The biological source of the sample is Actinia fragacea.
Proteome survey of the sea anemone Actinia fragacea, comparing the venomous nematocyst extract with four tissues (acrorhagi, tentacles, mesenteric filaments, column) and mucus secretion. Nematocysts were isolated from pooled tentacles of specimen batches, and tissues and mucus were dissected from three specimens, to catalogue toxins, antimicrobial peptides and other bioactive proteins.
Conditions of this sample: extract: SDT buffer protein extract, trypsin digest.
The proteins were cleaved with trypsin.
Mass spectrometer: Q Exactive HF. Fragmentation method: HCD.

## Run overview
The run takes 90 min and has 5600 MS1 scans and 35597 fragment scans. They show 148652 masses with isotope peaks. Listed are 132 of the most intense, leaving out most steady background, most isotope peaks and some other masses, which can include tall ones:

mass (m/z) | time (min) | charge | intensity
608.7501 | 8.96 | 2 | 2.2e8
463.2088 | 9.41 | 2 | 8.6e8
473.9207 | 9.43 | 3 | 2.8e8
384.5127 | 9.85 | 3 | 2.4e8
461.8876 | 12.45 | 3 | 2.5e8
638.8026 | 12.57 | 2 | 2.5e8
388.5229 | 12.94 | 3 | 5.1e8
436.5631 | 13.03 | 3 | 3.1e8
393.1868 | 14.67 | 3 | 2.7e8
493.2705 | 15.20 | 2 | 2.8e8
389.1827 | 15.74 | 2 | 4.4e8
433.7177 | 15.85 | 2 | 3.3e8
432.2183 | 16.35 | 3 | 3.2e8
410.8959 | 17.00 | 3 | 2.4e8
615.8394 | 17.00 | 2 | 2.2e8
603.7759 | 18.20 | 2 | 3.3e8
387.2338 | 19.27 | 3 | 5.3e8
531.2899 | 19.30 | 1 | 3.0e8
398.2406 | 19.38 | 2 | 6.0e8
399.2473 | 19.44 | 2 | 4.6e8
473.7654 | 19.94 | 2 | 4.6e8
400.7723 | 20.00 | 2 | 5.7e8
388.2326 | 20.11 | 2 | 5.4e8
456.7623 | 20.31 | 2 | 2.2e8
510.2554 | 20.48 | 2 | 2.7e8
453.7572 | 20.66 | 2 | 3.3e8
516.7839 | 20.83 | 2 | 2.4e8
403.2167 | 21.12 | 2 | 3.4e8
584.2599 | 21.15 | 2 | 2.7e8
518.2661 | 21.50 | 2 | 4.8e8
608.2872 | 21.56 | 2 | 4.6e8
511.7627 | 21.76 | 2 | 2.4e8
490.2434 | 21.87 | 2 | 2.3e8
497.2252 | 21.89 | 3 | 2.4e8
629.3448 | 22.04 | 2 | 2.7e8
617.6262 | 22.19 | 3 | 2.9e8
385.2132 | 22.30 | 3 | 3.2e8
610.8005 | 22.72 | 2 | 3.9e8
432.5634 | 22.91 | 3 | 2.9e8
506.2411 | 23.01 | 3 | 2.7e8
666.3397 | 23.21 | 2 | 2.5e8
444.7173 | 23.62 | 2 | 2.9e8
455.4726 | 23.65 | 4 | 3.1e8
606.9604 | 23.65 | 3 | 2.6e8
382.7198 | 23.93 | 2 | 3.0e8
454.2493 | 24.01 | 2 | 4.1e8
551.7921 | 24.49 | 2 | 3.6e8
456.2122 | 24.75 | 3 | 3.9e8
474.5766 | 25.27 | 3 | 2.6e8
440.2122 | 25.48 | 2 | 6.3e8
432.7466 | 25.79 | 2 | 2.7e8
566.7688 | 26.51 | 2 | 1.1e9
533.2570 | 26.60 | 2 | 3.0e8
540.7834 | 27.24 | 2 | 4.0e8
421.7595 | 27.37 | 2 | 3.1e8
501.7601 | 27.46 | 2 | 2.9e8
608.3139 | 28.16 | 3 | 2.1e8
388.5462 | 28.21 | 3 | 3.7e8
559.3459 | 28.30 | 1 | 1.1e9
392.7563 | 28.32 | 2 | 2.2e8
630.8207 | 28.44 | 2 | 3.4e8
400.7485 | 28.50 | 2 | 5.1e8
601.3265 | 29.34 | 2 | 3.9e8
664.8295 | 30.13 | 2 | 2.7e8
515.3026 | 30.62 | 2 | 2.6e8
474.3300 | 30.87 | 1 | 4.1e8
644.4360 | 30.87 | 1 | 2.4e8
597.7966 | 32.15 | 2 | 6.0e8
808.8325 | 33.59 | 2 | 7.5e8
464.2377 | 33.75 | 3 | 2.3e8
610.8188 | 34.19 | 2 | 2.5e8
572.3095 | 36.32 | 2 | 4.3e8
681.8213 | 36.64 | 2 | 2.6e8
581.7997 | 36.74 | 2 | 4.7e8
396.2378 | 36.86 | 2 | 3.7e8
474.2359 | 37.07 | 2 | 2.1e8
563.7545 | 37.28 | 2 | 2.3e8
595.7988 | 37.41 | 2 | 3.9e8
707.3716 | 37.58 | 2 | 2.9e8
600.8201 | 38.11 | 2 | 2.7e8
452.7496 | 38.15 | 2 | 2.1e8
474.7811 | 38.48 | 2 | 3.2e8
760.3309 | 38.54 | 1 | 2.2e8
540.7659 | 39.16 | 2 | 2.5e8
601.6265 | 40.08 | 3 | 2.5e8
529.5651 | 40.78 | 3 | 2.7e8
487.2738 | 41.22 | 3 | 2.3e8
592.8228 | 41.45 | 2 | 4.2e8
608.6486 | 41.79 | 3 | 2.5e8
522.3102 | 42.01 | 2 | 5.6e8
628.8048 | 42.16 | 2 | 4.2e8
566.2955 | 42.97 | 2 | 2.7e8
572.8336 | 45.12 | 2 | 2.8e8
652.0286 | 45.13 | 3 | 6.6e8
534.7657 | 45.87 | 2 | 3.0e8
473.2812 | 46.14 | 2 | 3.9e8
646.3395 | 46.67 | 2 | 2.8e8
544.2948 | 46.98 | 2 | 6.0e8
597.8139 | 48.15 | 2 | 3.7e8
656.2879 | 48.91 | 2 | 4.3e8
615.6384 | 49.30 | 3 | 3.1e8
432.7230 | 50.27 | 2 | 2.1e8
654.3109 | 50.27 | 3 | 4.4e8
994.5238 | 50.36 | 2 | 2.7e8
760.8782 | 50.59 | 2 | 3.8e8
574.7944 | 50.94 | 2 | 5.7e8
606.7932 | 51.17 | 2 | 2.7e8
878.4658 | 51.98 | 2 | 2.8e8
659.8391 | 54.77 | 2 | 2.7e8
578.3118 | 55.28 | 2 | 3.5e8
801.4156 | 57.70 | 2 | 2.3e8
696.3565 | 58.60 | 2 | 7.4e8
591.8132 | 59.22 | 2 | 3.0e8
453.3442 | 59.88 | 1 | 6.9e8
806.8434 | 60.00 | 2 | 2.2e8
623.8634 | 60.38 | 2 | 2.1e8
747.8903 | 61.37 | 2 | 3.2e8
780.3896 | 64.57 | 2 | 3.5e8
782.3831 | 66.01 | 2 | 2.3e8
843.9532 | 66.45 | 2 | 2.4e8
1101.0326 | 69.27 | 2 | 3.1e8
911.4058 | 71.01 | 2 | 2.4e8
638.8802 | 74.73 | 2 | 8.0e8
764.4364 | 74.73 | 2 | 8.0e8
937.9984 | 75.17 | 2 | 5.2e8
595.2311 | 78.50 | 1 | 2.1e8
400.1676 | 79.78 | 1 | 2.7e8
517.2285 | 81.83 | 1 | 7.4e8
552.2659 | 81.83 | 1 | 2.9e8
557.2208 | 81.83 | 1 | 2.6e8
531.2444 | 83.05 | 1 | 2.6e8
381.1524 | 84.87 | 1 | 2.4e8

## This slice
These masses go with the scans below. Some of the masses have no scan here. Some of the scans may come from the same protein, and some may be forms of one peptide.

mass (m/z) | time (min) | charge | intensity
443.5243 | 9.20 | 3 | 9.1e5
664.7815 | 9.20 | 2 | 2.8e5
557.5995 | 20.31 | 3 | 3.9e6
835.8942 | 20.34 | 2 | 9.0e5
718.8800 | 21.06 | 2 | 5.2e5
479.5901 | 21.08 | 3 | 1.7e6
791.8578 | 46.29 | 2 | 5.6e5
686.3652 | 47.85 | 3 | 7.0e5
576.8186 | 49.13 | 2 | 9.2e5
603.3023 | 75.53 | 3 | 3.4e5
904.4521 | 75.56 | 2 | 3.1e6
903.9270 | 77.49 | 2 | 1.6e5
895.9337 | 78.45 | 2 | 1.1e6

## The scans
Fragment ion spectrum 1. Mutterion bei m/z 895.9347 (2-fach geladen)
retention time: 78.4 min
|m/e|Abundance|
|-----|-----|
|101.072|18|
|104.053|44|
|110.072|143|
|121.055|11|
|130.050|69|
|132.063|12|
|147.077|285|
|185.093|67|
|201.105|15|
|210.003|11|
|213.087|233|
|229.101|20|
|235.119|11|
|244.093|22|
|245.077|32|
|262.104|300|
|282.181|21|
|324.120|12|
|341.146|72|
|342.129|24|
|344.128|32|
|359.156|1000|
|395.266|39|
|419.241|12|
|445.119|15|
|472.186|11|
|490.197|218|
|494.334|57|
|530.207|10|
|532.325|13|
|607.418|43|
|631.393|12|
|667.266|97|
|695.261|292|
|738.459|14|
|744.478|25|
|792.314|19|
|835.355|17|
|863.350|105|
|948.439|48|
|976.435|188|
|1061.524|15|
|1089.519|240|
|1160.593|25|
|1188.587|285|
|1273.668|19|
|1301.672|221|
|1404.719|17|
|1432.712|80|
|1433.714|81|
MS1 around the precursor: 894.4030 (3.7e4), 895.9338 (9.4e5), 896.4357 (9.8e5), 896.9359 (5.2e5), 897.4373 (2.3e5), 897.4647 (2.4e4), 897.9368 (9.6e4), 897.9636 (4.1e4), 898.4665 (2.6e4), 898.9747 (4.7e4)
Explained peaks:
ion	m/z
y1	147.077
y2	262.104
y3	359.156
y4	490.197
b3	445.119
b5	695.261
b6	792.314
b7	863.350
b8	976.435
b9	1089.519
b10	1188.587
b11	1301.672
b12	1432.712
y1-NH3	130.050
y2-H2O	244.093
y2-NH3	245.077
y3-H2O	341.146
y3-NH3	342.129
y4-H2O	472.186
a5	667.266
a7	835.355
a8	948.439
a9	1061.524
a10	1160.593
a11	1273.668
a12	1404.719
internal-PD-CO	185.093
internal-MP-CO	201.105
internal-PD	213.087
internal-MP	229.101
internal-HP	235.119
internal-PAI	282.181
internal-MPD	344.128
internal-PAIL	395.266
internal-LHPA	419.241
internal-PAILV	494.334
internal-PAILVI	607.418
Imm-Q	101.072
Imm-M	104.053
Imm-H	110.072
b12 M+1	1433.714
Likeliest peptide: C[Pyro-carbamidomethyl]WDLHPAILVIMPDQ
Estimated probability: 70%
Other contenders: none of these, 30%
Source protein: Uncharacterized protein LOC116306312 (LOC116306312, A0A6P8J3P4, Actinia tenebrosa), if the peptide is right

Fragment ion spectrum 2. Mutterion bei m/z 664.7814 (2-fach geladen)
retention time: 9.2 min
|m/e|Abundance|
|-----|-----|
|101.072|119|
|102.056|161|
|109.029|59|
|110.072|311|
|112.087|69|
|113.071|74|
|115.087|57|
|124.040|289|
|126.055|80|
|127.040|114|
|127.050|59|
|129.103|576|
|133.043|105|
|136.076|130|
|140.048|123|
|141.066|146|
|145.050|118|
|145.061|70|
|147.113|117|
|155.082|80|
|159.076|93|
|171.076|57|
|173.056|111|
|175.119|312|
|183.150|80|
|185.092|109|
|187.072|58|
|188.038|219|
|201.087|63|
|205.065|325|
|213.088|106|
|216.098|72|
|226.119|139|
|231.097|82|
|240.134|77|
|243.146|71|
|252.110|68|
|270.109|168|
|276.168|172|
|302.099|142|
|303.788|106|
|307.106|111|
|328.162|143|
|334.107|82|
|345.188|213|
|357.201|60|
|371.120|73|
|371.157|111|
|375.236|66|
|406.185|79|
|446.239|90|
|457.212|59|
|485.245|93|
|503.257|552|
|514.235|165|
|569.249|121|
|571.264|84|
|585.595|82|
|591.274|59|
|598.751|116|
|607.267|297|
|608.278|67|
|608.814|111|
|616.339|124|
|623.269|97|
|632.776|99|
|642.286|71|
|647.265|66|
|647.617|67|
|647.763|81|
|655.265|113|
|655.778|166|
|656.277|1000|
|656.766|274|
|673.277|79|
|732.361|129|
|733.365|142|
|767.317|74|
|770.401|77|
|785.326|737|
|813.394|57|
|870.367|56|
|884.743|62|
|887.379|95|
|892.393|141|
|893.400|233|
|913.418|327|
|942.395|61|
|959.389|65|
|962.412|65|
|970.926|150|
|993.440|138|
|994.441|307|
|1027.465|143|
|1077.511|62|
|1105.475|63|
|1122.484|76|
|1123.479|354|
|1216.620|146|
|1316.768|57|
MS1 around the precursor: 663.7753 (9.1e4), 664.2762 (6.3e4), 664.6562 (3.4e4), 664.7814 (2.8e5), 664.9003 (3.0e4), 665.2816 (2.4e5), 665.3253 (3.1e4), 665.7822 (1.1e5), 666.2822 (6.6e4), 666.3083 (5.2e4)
Explained peaks:
ion	m/z
y1	175.119
y3	406.185
y4	569.249
y5	656.277
y6	785.326
y7	913.418
y7^2	457.212
y8	1027.465
y8^2	514.235
y10^2	607.267
b2	173.056
b3	302.099
b6	673.277
y6-H2O	767.317
y10-NH3^2	598.751
b6-H2O	655.265
a2	145.061
precursor-H2O^2	655.778
Imm-E	102.056
Imm-R-NH3	112.087
Imm-C(cam)	133.043
Imm-Y	136.076
Likeliest peptide: N[Deamidated]GENKESYC[Carbamidomethyl]AR
Estimated probability: 99%
Source protein: Uncharacterized protein LOC116305581 (LOC116305581, A0A6P8J0A0, Actinia tenebrosa)

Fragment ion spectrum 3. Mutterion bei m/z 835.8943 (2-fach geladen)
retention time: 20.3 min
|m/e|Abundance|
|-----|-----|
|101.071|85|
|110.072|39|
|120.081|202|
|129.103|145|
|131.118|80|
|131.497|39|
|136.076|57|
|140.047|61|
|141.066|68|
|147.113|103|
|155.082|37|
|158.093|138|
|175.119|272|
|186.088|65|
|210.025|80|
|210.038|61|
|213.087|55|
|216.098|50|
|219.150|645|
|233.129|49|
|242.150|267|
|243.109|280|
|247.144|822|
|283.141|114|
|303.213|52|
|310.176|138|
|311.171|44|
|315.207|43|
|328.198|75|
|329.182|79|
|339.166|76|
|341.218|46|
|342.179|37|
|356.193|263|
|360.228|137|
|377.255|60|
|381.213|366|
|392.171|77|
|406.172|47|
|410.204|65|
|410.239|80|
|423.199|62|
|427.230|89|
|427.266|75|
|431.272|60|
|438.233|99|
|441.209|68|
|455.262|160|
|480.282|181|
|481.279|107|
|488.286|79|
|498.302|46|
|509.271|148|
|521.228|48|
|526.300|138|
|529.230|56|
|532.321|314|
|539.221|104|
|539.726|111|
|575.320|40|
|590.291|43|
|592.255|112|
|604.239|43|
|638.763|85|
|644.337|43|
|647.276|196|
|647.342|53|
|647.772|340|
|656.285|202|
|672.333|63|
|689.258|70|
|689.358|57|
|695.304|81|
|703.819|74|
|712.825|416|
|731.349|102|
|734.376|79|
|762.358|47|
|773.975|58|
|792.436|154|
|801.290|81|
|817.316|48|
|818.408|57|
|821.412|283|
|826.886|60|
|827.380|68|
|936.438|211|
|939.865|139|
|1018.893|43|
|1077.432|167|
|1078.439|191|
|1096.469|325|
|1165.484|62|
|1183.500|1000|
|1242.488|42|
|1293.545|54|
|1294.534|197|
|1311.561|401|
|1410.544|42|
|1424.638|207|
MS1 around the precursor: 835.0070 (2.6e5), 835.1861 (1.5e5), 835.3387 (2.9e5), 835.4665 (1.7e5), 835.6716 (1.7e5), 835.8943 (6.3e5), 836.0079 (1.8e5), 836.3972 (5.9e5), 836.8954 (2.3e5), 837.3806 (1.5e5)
Explained peaks:
ion	m/z
y1	175.119
y2	303.213
y4	431.272
y5	532.321
y6	647.342
y7	734.376
y8	821.412
y9	936.438
y10	1096.469
y11	1183.500
y11^2	592.255
y12	1311.561
y12^2	656.285
y13	1424.638
y13^2	712.825
y14^2	762.358
b2	247.144
b3	360.228
b4	488.286
b5	575.320
y1-NH3	158.093
y11-H2O	1165.484
y12-H2O	1293.545
y12-NH3	1294.534
y12-H2O^2	647.276
y12-NH3^2	647.772
y13-H2O^2	703.819
a2	219.150
precursor-H2O^2	826.886
precursor-NH3^2	827.380
internal-QS	216.098
internal-IQ	242.150
internal-IQS-H2O	311.171
internal-IQS	329.182
internal-VIQ	341.218
Imm-Q	101.071
Imm-F	120.081
Likeliest peptide: FVIQSC[Carbamidomethyl]DSSDTGAKR
Estimated probability: 99%
Source protein: Uncharacterized protein LOC116306312 (LOC116306312, A0A6P8J3P4, Actinia tenebrosa)

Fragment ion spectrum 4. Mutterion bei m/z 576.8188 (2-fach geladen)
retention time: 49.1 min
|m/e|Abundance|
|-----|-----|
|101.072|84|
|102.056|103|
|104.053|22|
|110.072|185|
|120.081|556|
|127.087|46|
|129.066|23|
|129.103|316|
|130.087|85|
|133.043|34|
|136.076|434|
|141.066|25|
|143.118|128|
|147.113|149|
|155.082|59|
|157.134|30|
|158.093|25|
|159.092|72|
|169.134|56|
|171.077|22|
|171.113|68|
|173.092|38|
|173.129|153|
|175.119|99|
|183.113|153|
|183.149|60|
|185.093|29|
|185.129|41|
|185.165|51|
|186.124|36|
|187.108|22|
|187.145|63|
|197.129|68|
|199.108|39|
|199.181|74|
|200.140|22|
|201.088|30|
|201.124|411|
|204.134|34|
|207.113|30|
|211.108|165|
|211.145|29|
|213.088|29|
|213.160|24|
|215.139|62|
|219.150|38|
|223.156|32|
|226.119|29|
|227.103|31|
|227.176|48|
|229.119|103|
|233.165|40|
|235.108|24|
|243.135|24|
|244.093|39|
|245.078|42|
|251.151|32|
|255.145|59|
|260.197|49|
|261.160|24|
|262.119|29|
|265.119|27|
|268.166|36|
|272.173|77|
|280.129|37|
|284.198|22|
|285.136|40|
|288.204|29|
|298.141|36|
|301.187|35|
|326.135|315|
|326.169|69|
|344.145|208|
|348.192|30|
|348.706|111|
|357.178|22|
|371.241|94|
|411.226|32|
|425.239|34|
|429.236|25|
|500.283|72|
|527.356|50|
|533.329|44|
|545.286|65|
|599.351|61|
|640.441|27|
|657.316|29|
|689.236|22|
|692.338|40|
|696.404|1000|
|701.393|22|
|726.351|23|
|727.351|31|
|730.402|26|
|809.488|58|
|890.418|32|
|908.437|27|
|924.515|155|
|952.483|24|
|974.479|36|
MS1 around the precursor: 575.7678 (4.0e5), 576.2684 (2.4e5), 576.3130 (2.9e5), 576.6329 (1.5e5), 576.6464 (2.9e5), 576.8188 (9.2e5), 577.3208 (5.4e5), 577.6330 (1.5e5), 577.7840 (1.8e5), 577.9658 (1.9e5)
Explained peaks:
ion	m/z
y1	175.119
y2	272.173
y3	371.241
y4	500.283
y5	599.351
y6	696.404
y6^2	348.706
y7	809.488
y8	924.515
b2	229.119
b3	344.145
y1-NH3	158.093
y2-NH3	255.145
b2-H2O	211.108
b3-H2O	326.135
a1	102.056
a2	201.124
internal-DIP	326.169
internal-VDIP	425.239
Likeliest peptide: EVDIPVEVPR
Estimated probability: 99%
Source protein: Filamin-A-like (LOC116303125, A0A6P8IN39, Actinia tenebrosa)

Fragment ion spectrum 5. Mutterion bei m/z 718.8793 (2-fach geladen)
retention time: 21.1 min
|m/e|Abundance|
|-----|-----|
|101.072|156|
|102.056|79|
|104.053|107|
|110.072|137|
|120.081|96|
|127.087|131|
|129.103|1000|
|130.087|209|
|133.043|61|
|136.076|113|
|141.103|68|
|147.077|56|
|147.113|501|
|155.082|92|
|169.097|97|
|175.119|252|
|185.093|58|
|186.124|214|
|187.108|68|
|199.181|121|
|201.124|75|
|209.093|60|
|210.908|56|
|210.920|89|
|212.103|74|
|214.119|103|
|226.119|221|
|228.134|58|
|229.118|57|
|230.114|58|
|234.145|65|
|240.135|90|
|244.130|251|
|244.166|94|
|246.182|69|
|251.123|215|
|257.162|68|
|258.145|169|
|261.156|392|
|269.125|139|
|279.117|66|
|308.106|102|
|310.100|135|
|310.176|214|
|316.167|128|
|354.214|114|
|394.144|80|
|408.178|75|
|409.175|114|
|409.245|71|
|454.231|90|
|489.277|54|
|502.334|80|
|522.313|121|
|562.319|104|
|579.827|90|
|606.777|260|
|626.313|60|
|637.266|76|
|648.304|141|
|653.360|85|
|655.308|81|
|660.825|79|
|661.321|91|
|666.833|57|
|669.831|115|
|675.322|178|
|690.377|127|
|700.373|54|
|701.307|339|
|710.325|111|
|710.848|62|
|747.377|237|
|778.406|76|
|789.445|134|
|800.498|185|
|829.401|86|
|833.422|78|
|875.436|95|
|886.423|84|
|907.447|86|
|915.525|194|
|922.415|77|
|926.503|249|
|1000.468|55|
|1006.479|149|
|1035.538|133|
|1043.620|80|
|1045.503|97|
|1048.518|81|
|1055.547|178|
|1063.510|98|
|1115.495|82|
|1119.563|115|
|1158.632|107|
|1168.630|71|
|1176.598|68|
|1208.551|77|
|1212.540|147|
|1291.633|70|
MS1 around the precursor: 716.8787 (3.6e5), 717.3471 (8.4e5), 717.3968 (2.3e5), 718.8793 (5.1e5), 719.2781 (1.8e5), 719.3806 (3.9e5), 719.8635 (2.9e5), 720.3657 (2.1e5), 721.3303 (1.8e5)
Explained peaks:
ion	m/z
y1	147.113
y2	261.156
y5	562.319
y6	690.377
y7	789.445
y8	926.503
y9	1055.547
y10	1168.630
b2	155.082
b3	269.125
b6	648.304
b7	747.377
b8	875.436
b10	1063.510
b11	1176.598
y1-H2O	129.103
y1-NH3	130.087
y2-NH3	244.130
b10-H2O	1045.503
a2	127.087
internal-PNLE	454.231
Imm-Q	101.072
Imm-E	102.056
Imm-H	110.072
Likeliest peptide: GPNLEHVQSTINK
Estimated probability: 99%
Source protein: Filamin-A-like (LOC116303125, A0A6P8IN39, Actinia tenebrosa)

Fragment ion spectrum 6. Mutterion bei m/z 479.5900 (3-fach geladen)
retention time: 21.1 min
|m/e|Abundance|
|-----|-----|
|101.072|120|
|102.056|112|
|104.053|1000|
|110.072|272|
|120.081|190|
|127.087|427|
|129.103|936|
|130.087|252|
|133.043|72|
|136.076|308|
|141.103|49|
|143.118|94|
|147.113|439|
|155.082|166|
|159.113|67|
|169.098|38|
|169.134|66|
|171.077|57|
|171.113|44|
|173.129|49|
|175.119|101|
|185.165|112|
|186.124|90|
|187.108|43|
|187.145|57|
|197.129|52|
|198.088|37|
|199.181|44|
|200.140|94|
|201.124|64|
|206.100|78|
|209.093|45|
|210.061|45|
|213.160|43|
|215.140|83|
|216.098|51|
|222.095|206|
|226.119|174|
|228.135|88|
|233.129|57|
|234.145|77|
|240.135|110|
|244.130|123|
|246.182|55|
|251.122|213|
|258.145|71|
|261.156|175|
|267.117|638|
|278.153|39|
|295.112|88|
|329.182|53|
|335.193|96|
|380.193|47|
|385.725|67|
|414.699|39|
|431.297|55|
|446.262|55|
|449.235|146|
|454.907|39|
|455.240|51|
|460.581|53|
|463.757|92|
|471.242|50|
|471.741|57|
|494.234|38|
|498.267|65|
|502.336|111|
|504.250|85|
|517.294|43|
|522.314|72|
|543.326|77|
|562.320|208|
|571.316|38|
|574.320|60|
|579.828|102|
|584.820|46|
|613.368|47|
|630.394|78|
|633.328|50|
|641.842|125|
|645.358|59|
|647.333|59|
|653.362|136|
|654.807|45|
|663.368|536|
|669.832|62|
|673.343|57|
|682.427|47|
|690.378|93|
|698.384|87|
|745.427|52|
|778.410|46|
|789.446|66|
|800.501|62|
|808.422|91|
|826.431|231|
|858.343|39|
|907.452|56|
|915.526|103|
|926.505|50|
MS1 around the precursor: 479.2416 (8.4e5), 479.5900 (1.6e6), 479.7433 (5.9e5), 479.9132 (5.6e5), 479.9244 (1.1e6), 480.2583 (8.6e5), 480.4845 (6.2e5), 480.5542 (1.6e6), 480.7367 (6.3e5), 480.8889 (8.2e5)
Same neutral mass as scan 5, at another charge and at about the same time. The peaks in common include that scan's b2, y1, y2, y5, y6, y7 and y8.
Explained peaks:
ion	m/z
y1	147.113
y2	261.156
y5	562.320
y6	690.378
y7	789.446
y8	926.505
y8^2	463.757
y10^2	584.820
y11^2	641.842
y12^3	460.581
b2	155.082
y1-H2O	129.103
y1-NH3	130.087
y2-NH3	244.130
y8-NH3^2	455.240
y11-NH3^2	633.328
a2	127.087
internal-TIN	329.182
internal-LEH	380.193
internal-NLEH	494.234
Imm-Q	101.072
Imm-E	102.056
Imm-H	110.072
Likeliest peptide: GPNLEHVQSTINK
Estimated probability: 99%
Source protein: Filamin-A-like (LOC116303125, A0A6P8IN39, Actinia tenebrosa)

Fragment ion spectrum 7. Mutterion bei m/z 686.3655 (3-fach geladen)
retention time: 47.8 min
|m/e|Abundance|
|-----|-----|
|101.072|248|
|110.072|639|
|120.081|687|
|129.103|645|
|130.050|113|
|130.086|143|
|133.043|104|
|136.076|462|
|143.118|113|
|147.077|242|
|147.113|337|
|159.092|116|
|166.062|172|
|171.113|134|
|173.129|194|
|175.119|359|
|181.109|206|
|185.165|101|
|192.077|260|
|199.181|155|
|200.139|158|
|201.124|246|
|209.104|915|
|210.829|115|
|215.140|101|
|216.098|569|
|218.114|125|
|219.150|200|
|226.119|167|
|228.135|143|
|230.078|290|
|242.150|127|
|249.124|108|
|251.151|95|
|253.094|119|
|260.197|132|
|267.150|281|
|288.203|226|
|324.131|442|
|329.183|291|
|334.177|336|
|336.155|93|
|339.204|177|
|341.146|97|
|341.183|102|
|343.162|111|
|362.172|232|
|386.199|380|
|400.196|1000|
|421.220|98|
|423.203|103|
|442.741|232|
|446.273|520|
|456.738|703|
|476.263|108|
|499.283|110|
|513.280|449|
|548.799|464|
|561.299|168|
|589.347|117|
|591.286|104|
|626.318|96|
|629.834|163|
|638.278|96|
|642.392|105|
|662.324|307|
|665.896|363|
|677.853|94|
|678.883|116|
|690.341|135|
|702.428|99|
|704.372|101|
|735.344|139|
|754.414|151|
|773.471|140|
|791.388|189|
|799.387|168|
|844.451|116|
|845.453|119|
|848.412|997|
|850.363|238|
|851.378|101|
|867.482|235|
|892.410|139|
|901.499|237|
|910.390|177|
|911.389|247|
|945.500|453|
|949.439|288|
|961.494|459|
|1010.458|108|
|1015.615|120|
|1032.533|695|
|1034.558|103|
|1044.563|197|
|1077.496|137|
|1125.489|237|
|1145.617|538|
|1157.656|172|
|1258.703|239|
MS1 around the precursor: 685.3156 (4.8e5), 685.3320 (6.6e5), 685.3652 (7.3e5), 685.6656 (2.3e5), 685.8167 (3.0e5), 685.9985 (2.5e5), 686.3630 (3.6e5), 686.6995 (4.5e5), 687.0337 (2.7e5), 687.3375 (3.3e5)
Explained peaks:
ion	m/z
y1	175.119
y2	288.203
y4	446.273
y5	561.299
y6	690.341
y7	791.388
y8	848.412
y9	961.494
y10	1032.533
y11	1145.617
y12	1258.703
y16^2	867.482
b2	209.104
b3	324.131
b6	662.324
b7	799.387
b7^2	400.196
b8^2	456.738
b9^2	513.280
b10^2	548.799
a2	181.109
internal-IG-CO	143.118
internal-IG	171.113
internal-TL	215.140
internal-PQ	226.119
internal-QL	242.150
internal-LH	251.151
internal-HD	253.094
internal-PQL	339.204
internal-DPQ	341.146
internal-PQLH	476.263
internal-PQLHL	589.347
internal-PQLHLL	702.428
Imm-Q	101.072
Imm-H	110.072
Likeliest peptide: AHDPQLHLLAIGTEDGTLR
Estimated probability: 99%
Source protein: Lethal(2) giant larvae protein homolog 1-like isoform X1 (LOC116296285, A0A6P8I5D4, Actinia tenebrosa)

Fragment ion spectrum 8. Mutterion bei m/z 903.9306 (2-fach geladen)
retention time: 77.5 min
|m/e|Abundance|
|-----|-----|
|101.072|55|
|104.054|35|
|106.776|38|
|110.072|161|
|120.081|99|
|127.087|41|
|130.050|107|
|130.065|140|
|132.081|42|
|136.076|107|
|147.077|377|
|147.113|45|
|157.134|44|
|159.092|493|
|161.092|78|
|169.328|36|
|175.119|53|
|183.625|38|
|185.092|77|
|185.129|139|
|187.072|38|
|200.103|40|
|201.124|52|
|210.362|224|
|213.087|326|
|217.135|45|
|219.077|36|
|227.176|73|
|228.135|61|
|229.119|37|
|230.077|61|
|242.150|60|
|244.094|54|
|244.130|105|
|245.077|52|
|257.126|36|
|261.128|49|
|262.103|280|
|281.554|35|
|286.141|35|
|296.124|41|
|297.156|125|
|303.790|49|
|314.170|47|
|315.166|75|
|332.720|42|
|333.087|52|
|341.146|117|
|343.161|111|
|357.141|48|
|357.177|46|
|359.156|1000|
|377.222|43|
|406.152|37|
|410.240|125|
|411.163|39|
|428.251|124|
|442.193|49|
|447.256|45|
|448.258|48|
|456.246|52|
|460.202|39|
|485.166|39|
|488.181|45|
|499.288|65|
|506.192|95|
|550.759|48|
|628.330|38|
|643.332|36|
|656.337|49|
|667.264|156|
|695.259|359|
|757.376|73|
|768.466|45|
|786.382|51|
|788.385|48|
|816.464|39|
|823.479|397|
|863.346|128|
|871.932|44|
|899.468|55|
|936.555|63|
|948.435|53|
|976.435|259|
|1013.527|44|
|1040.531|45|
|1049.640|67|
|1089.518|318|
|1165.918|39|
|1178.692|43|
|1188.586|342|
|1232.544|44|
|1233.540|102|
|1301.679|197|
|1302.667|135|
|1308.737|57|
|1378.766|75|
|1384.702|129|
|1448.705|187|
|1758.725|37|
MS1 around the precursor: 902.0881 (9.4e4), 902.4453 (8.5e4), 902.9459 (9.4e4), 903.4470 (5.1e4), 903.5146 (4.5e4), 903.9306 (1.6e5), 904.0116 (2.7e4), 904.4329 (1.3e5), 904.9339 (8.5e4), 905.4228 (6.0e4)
Explained peaks:
ion	m/z
y1	147.077
y2	262.103
y3	359.156
y4	506.192
b5	695.259
b7	863.346
b8	976.435
b9	1089.518
b10	1188.586
b11	1301.679
b12	1448.705
y1-NH3	130.050
y2-H2O	244.094
y2-NH3	245.077
y3-H2O	341.146
y4-CH4SO	442.193
y4-H2O	488.181
b12-CH4SO	1384.702
a5	667.264
a8	948.435
precursor-CH4SO^2	871.932
internal-AI-CO	157.134
internal-PD-CO	185.092
internal-AI	185.129
internal-DL-CO	201.124
internal-PD	213.087
internal-IL	227.176
internal-DL	229.119
internal-IM[Oxidation]	261.128
Imm-Q	101.072
Imm-M	104.054
Imm-H	110.072
Imm-W	159.092
Likeliest peptide: C[Pyro-carbamidomethyl]WDLHPAILVIM[Oxidation]PDQ
Estimated probability: 70%
Other contenders: none of these, 30%
Source protein: Uncharacterized protein LOC116306312 (LOC116306312, A0A6P8J3P4, Actinia tenebrosa), if the peptide is right

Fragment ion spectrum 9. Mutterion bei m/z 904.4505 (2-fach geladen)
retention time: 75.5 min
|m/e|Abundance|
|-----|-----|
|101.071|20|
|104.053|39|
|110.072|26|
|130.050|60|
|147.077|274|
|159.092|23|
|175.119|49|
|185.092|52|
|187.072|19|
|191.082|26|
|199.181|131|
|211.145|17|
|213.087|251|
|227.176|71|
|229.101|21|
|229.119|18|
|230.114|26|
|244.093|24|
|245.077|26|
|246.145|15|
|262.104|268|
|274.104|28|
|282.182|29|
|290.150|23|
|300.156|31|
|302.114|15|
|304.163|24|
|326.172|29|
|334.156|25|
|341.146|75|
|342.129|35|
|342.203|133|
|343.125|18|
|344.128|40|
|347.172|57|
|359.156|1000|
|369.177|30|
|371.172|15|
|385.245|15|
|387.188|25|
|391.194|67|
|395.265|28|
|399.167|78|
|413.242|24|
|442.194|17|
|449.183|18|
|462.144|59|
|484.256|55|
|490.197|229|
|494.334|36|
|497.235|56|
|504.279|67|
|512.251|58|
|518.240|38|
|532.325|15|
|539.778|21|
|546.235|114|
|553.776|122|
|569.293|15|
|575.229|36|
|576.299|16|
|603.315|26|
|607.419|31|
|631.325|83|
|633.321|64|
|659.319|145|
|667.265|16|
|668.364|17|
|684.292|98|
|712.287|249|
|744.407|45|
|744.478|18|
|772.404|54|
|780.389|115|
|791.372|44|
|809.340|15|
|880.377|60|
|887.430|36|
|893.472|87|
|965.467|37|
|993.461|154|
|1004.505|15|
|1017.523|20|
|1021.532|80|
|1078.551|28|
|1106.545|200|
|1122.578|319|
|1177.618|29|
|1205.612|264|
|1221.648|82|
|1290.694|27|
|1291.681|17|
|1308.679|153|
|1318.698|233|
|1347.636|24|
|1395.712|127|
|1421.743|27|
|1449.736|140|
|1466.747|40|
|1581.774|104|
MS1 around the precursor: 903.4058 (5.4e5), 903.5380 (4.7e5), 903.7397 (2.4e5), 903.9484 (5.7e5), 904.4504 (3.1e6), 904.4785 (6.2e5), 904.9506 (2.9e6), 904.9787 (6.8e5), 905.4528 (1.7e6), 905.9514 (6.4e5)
Explained peaks:
ion	m/z
y1	147.077
y2	262.104
y3	359.156
y4	490.197
b3	462.144
b4	575.229
b5	712.287
b6	809.340
b7	880.377
b8	993.461
b8^2	497.235
b9	1106.545
b9^2	553.776
b10	1205.612
b10^2	603.315
b11	1318.698
b12	1449.736
y1-NH3	130.050
y2-H2O	244.093
y2-NH3	245.077
y3-H2O	341.146
y3-NH3	342.129
a5	684.292
a8	965.467
a9	1078.551
a10	1177.618
a12	1421.743
internal-PD-CO	185.092
internal-PD	213.087
internal-MP	229.101
internal-DL	229.119
internal-PAI	282.182
internal-WD	302.114
internal-MPD	344.128
internal-PAIL	395.265
internal-PAILV	494.334
internal-PAILVI	607.419
Imm-Q	101.071
Imm-M	104.053
Imm-H	110.072
Imm-W	159.092
Likeliest peptide: C[Carbamidomethyl]WDLHPAILVIMPDQ
Estimated probability: 99%
Source protein: Uncharacterized protein LOC116306312 (LOC116306312, A0A6P8J3P4, Actinia tenebrosa)
Probably mixed in: LLDASSVTQLFELSER, 2+, precursor 904.48. Ions: y1 175.119, b2 227.176, y2 304.163, b3 342.203, y3 391.194, b4 413.242, y4 504.279, y5 633.321, y6 780.389, y7 893.472, y8 1021.532, y9 1122.578, y10 1221.648, y11 1308.679, y12 1395.712, y13 1466.747, y14 1581.774

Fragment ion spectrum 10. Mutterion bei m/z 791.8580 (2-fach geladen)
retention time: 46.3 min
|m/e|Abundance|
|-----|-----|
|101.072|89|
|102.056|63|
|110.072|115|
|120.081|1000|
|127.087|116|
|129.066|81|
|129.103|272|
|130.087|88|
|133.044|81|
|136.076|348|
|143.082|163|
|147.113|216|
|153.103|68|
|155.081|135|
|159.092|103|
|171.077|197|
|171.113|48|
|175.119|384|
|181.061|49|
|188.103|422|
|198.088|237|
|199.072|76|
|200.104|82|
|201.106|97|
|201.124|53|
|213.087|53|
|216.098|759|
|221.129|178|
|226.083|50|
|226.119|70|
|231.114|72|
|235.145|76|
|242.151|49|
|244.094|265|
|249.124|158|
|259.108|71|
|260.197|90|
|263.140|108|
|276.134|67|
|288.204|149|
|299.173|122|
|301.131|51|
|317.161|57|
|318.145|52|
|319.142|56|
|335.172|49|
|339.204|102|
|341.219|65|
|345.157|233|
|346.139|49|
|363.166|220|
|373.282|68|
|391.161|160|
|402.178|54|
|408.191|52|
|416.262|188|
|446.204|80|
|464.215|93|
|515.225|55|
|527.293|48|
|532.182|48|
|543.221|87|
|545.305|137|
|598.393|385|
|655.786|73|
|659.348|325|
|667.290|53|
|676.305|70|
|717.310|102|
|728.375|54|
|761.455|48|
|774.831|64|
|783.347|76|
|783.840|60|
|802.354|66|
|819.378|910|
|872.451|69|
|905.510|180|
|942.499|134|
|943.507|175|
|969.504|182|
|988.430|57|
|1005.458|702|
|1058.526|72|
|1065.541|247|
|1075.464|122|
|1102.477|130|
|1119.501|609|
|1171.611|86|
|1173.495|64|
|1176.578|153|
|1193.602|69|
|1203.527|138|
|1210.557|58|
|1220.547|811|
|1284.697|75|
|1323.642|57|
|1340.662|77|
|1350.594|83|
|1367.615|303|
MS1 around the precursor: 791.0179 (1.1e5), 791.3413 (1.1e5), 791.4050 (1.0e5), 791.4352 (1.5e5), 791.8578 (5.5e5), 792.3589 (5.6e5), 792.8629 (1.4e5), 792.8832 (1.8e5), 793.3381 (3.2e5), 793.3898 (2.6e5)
Explained peaks:
ion	m/z
y1	175.119
y2	288.204
y3	416.262
y4	545.305
y5	659.348
y6	819.378
y7	1005.458
y8	1119.501
y9	1220.547
y10	1367.615
b2	216.098
b3	363.166
b4	464.215
y4-H2O	527.293
y6-NH3	802.354
y7-NH3	988.430
y8-NH3	1102.477
y9-NH3	1203.527
y10-NH3	1350.594
b2-H2O	198.088
b2-NH3	199.072
b3-H2O	345.157
b3-NH3	346.139
b4-H2O	446.204
a2	188.103
a3	335.172
precursor-NH3^2	783.347
internal-TF-CO	221.129
internal-NE-H2O	226.083
internal-TF-H2O	231.114
internal-QL	242.151
internal-NE	244.094
internal-TF	249.124
internal-NW	301.131
internal-TNW	402.178
internal-C[Carbamidomethyl]NEQ	532.182
Imm-Q	101.072
Imm-E	102.056
Imm-F	120.081
Imm-C(cam)	133.044
Imm-W	159.092
Likeliest peptide: NTFTNWC[Carbamidomethyl]NEQLR
Estimated probability: 99%
Source protein: Filamin-A-like (LOC116303125, A0A6P8IN39, Actinia tenebrosa)

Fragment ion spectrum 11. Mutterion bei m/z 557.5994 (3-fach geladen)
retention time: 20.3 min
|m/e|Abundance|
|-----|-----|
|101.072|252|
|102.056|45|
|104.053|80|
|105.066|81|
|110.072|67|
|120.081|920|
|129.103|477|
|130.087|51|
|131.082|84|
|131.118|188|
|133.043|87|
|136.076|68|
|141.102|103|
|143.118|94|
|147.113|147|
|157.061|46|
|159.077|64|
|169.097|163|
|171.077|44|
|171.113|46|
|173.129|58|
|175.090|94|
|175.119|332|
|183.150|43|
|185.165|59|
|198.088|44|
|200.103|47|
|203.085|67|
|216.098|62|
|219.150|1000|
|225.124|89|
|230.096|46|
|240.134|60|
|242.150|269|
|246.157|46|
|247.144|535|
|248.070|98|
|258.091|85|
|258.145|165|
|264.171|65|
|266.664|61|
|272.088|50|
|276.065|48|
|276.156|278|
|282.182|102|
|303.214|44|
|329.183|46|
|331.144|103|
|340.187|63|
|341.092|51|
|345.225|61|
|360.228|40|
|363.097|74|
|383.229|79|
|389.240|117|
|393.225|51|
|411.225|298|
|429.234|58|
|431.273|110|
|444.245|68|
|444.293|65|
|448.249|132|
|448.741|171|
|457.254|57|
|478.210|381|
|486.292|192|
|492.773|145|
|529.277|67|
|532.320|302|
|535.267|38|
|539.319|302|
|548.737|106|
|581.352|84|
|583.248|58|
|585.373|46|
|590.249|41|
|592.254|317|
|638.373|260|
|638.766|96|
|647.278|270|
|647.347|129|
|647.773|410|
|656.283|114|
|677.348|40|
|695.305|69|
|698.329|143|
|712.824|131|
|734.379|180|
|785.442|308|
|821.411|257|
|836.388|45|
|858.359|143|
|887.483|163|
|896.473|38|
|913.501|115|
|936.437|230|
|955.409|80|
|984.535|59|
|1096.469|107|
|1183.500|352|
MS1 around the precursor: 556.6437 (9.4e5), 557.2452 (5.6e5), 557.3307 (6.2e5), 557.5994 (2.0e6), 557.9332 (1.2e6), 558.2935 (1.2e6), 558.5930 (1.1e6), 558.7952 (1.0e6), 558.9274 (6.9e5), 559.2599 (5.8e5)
The same neutral mass as scan 3, in a different charge state and at about the same time. Shared peaks include scan 3's y7, y8, y9, y10, y11, y11^2, y12^2 and y13^2.
Explained peaks:
ion	m/z
y1	175.119
y2	303.214
y4	431.273
y5	532.320
y5^2	266.664
y6	647.347
y7	734.379
y8	821.411
y9	936.437
y10	1096.469
y10^2	548.737
y11	1183.500
y11^2	592.254
y12^2	656.283
y13^2	712.824
b2	247.144
b3	360.228
y11-H2O^2	583.248
y12-H2O^2	647.278
y12-NH3^2	647.773
a2	219.150
internal-TG-CO	131.082
internal-TG	159.077
internal-QS-H2O	198.088
internal-QS	216.098
internal-IQ	242.150
internal-SC[Carbamidomethyl]	248.070
internal-C[Carbamidomethyl]D	276.065
internal-IQS	329.183
internal-SC[Carbamidomethyl]D	363.097
Imm-Q	101.072
Imm-F	120.081
Imm-C(cam)	133.043
Likeliest peptide: FVIQSC[Carbamidomethyl]DSSDTGAKR
Estimated probability: 99%
Source protein: Uncharacterized protein LOC116306312 (LOC116306312, A0A6P8J3P4, Actinia tenebrosa)

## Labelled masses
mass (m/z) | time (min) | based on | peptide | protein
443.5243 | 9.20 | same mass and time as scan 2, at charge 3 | N[Deamidated]GENKESYC[Carbamidomethyl]AR | Uncharacterized protein LOC116305581 (A0A6P8J0A0)
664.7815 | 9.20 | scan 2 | N[Deamidated]GENKESYC[Carbamidomethyl]AR | Uncharacterized protein LOC116305581 (A0A6P8J0A0)
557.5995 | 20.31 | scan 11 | FVIQSC[Carbamidomethyl]DSSDTGAKR | Uncharacterized protein LOC116306312 (A0A6P8J3P4)
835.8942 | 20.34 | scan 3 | FVIQSC[Carbamidomethyl]DSSDTGAKR | Uncharacterized protein LOC116306312 (A0A6P8J3P4)
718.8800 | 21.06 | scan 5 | GPNLEHVQSTINK | Filamin-A-like (A0A6P8IN39)
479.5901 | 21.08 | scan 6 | GPNLEHVQSTINK | Filamin-A-like (A0A6P8IN39)
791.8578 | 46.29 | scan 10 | NTFTNWC[Carbamidomethyl]NEQLR | Filamin-A-like (A0A6P8IN39)
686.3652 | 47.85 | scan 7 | AHDPQLHLLAIGTEDGTLR | Lethal(2) giant larvae protein homolog 1-like isoform X1 (A0A6P8I5D4)
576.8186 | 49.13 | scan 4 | EVDIPVEVPR | Filamin-A-like (A0A6P8IN39)
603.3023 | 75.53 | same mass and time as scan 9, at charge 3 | C[Carbamidomethyl]WDLHPAILVIMPDQ | Uncharacterized protein LOC116306312 (A0A6P8J3P4)
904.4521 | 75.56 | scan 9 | C[Carbamidomethyl]WDLHPAILVIMPDQ | Uncharacterized protein LOC116306312 (A0A6P8J3P4)
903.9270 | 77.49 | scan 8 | C[Pyro-carbamidomethyl]WDLHPAILVIM[Oxidation]PDQ (uncertain) | Uncharacterized protein LOC116306312 (A0A6P8J3P4), if the peptide is right
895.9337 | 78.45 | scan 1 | C[Pyro-carbamidomethyl]WDLHPAILVIMPDQ (uncertain) | Uncharacterized protein LOC116306312 (A0A6P8J3P4), if the peptide is right

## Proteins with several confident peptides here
- Scans 3, 9 and 11: 2 peptides of Uncharacterized protein LOC116306312 (LOC116306312, A0A6P8J3P4, Actinia tenebrosa). These scans cover residues 676-705 of its 705 residues. Scans 1 and 8 may belong here too.
- Scans 4, 5, 6 and 10: 3 peptides of Filamin-A-like (LOC116303125, A0A6P8IN39, Actinia tenebrosa). These scans cover residues 49-60, 758-767 and 873-885 of its 1630 residues.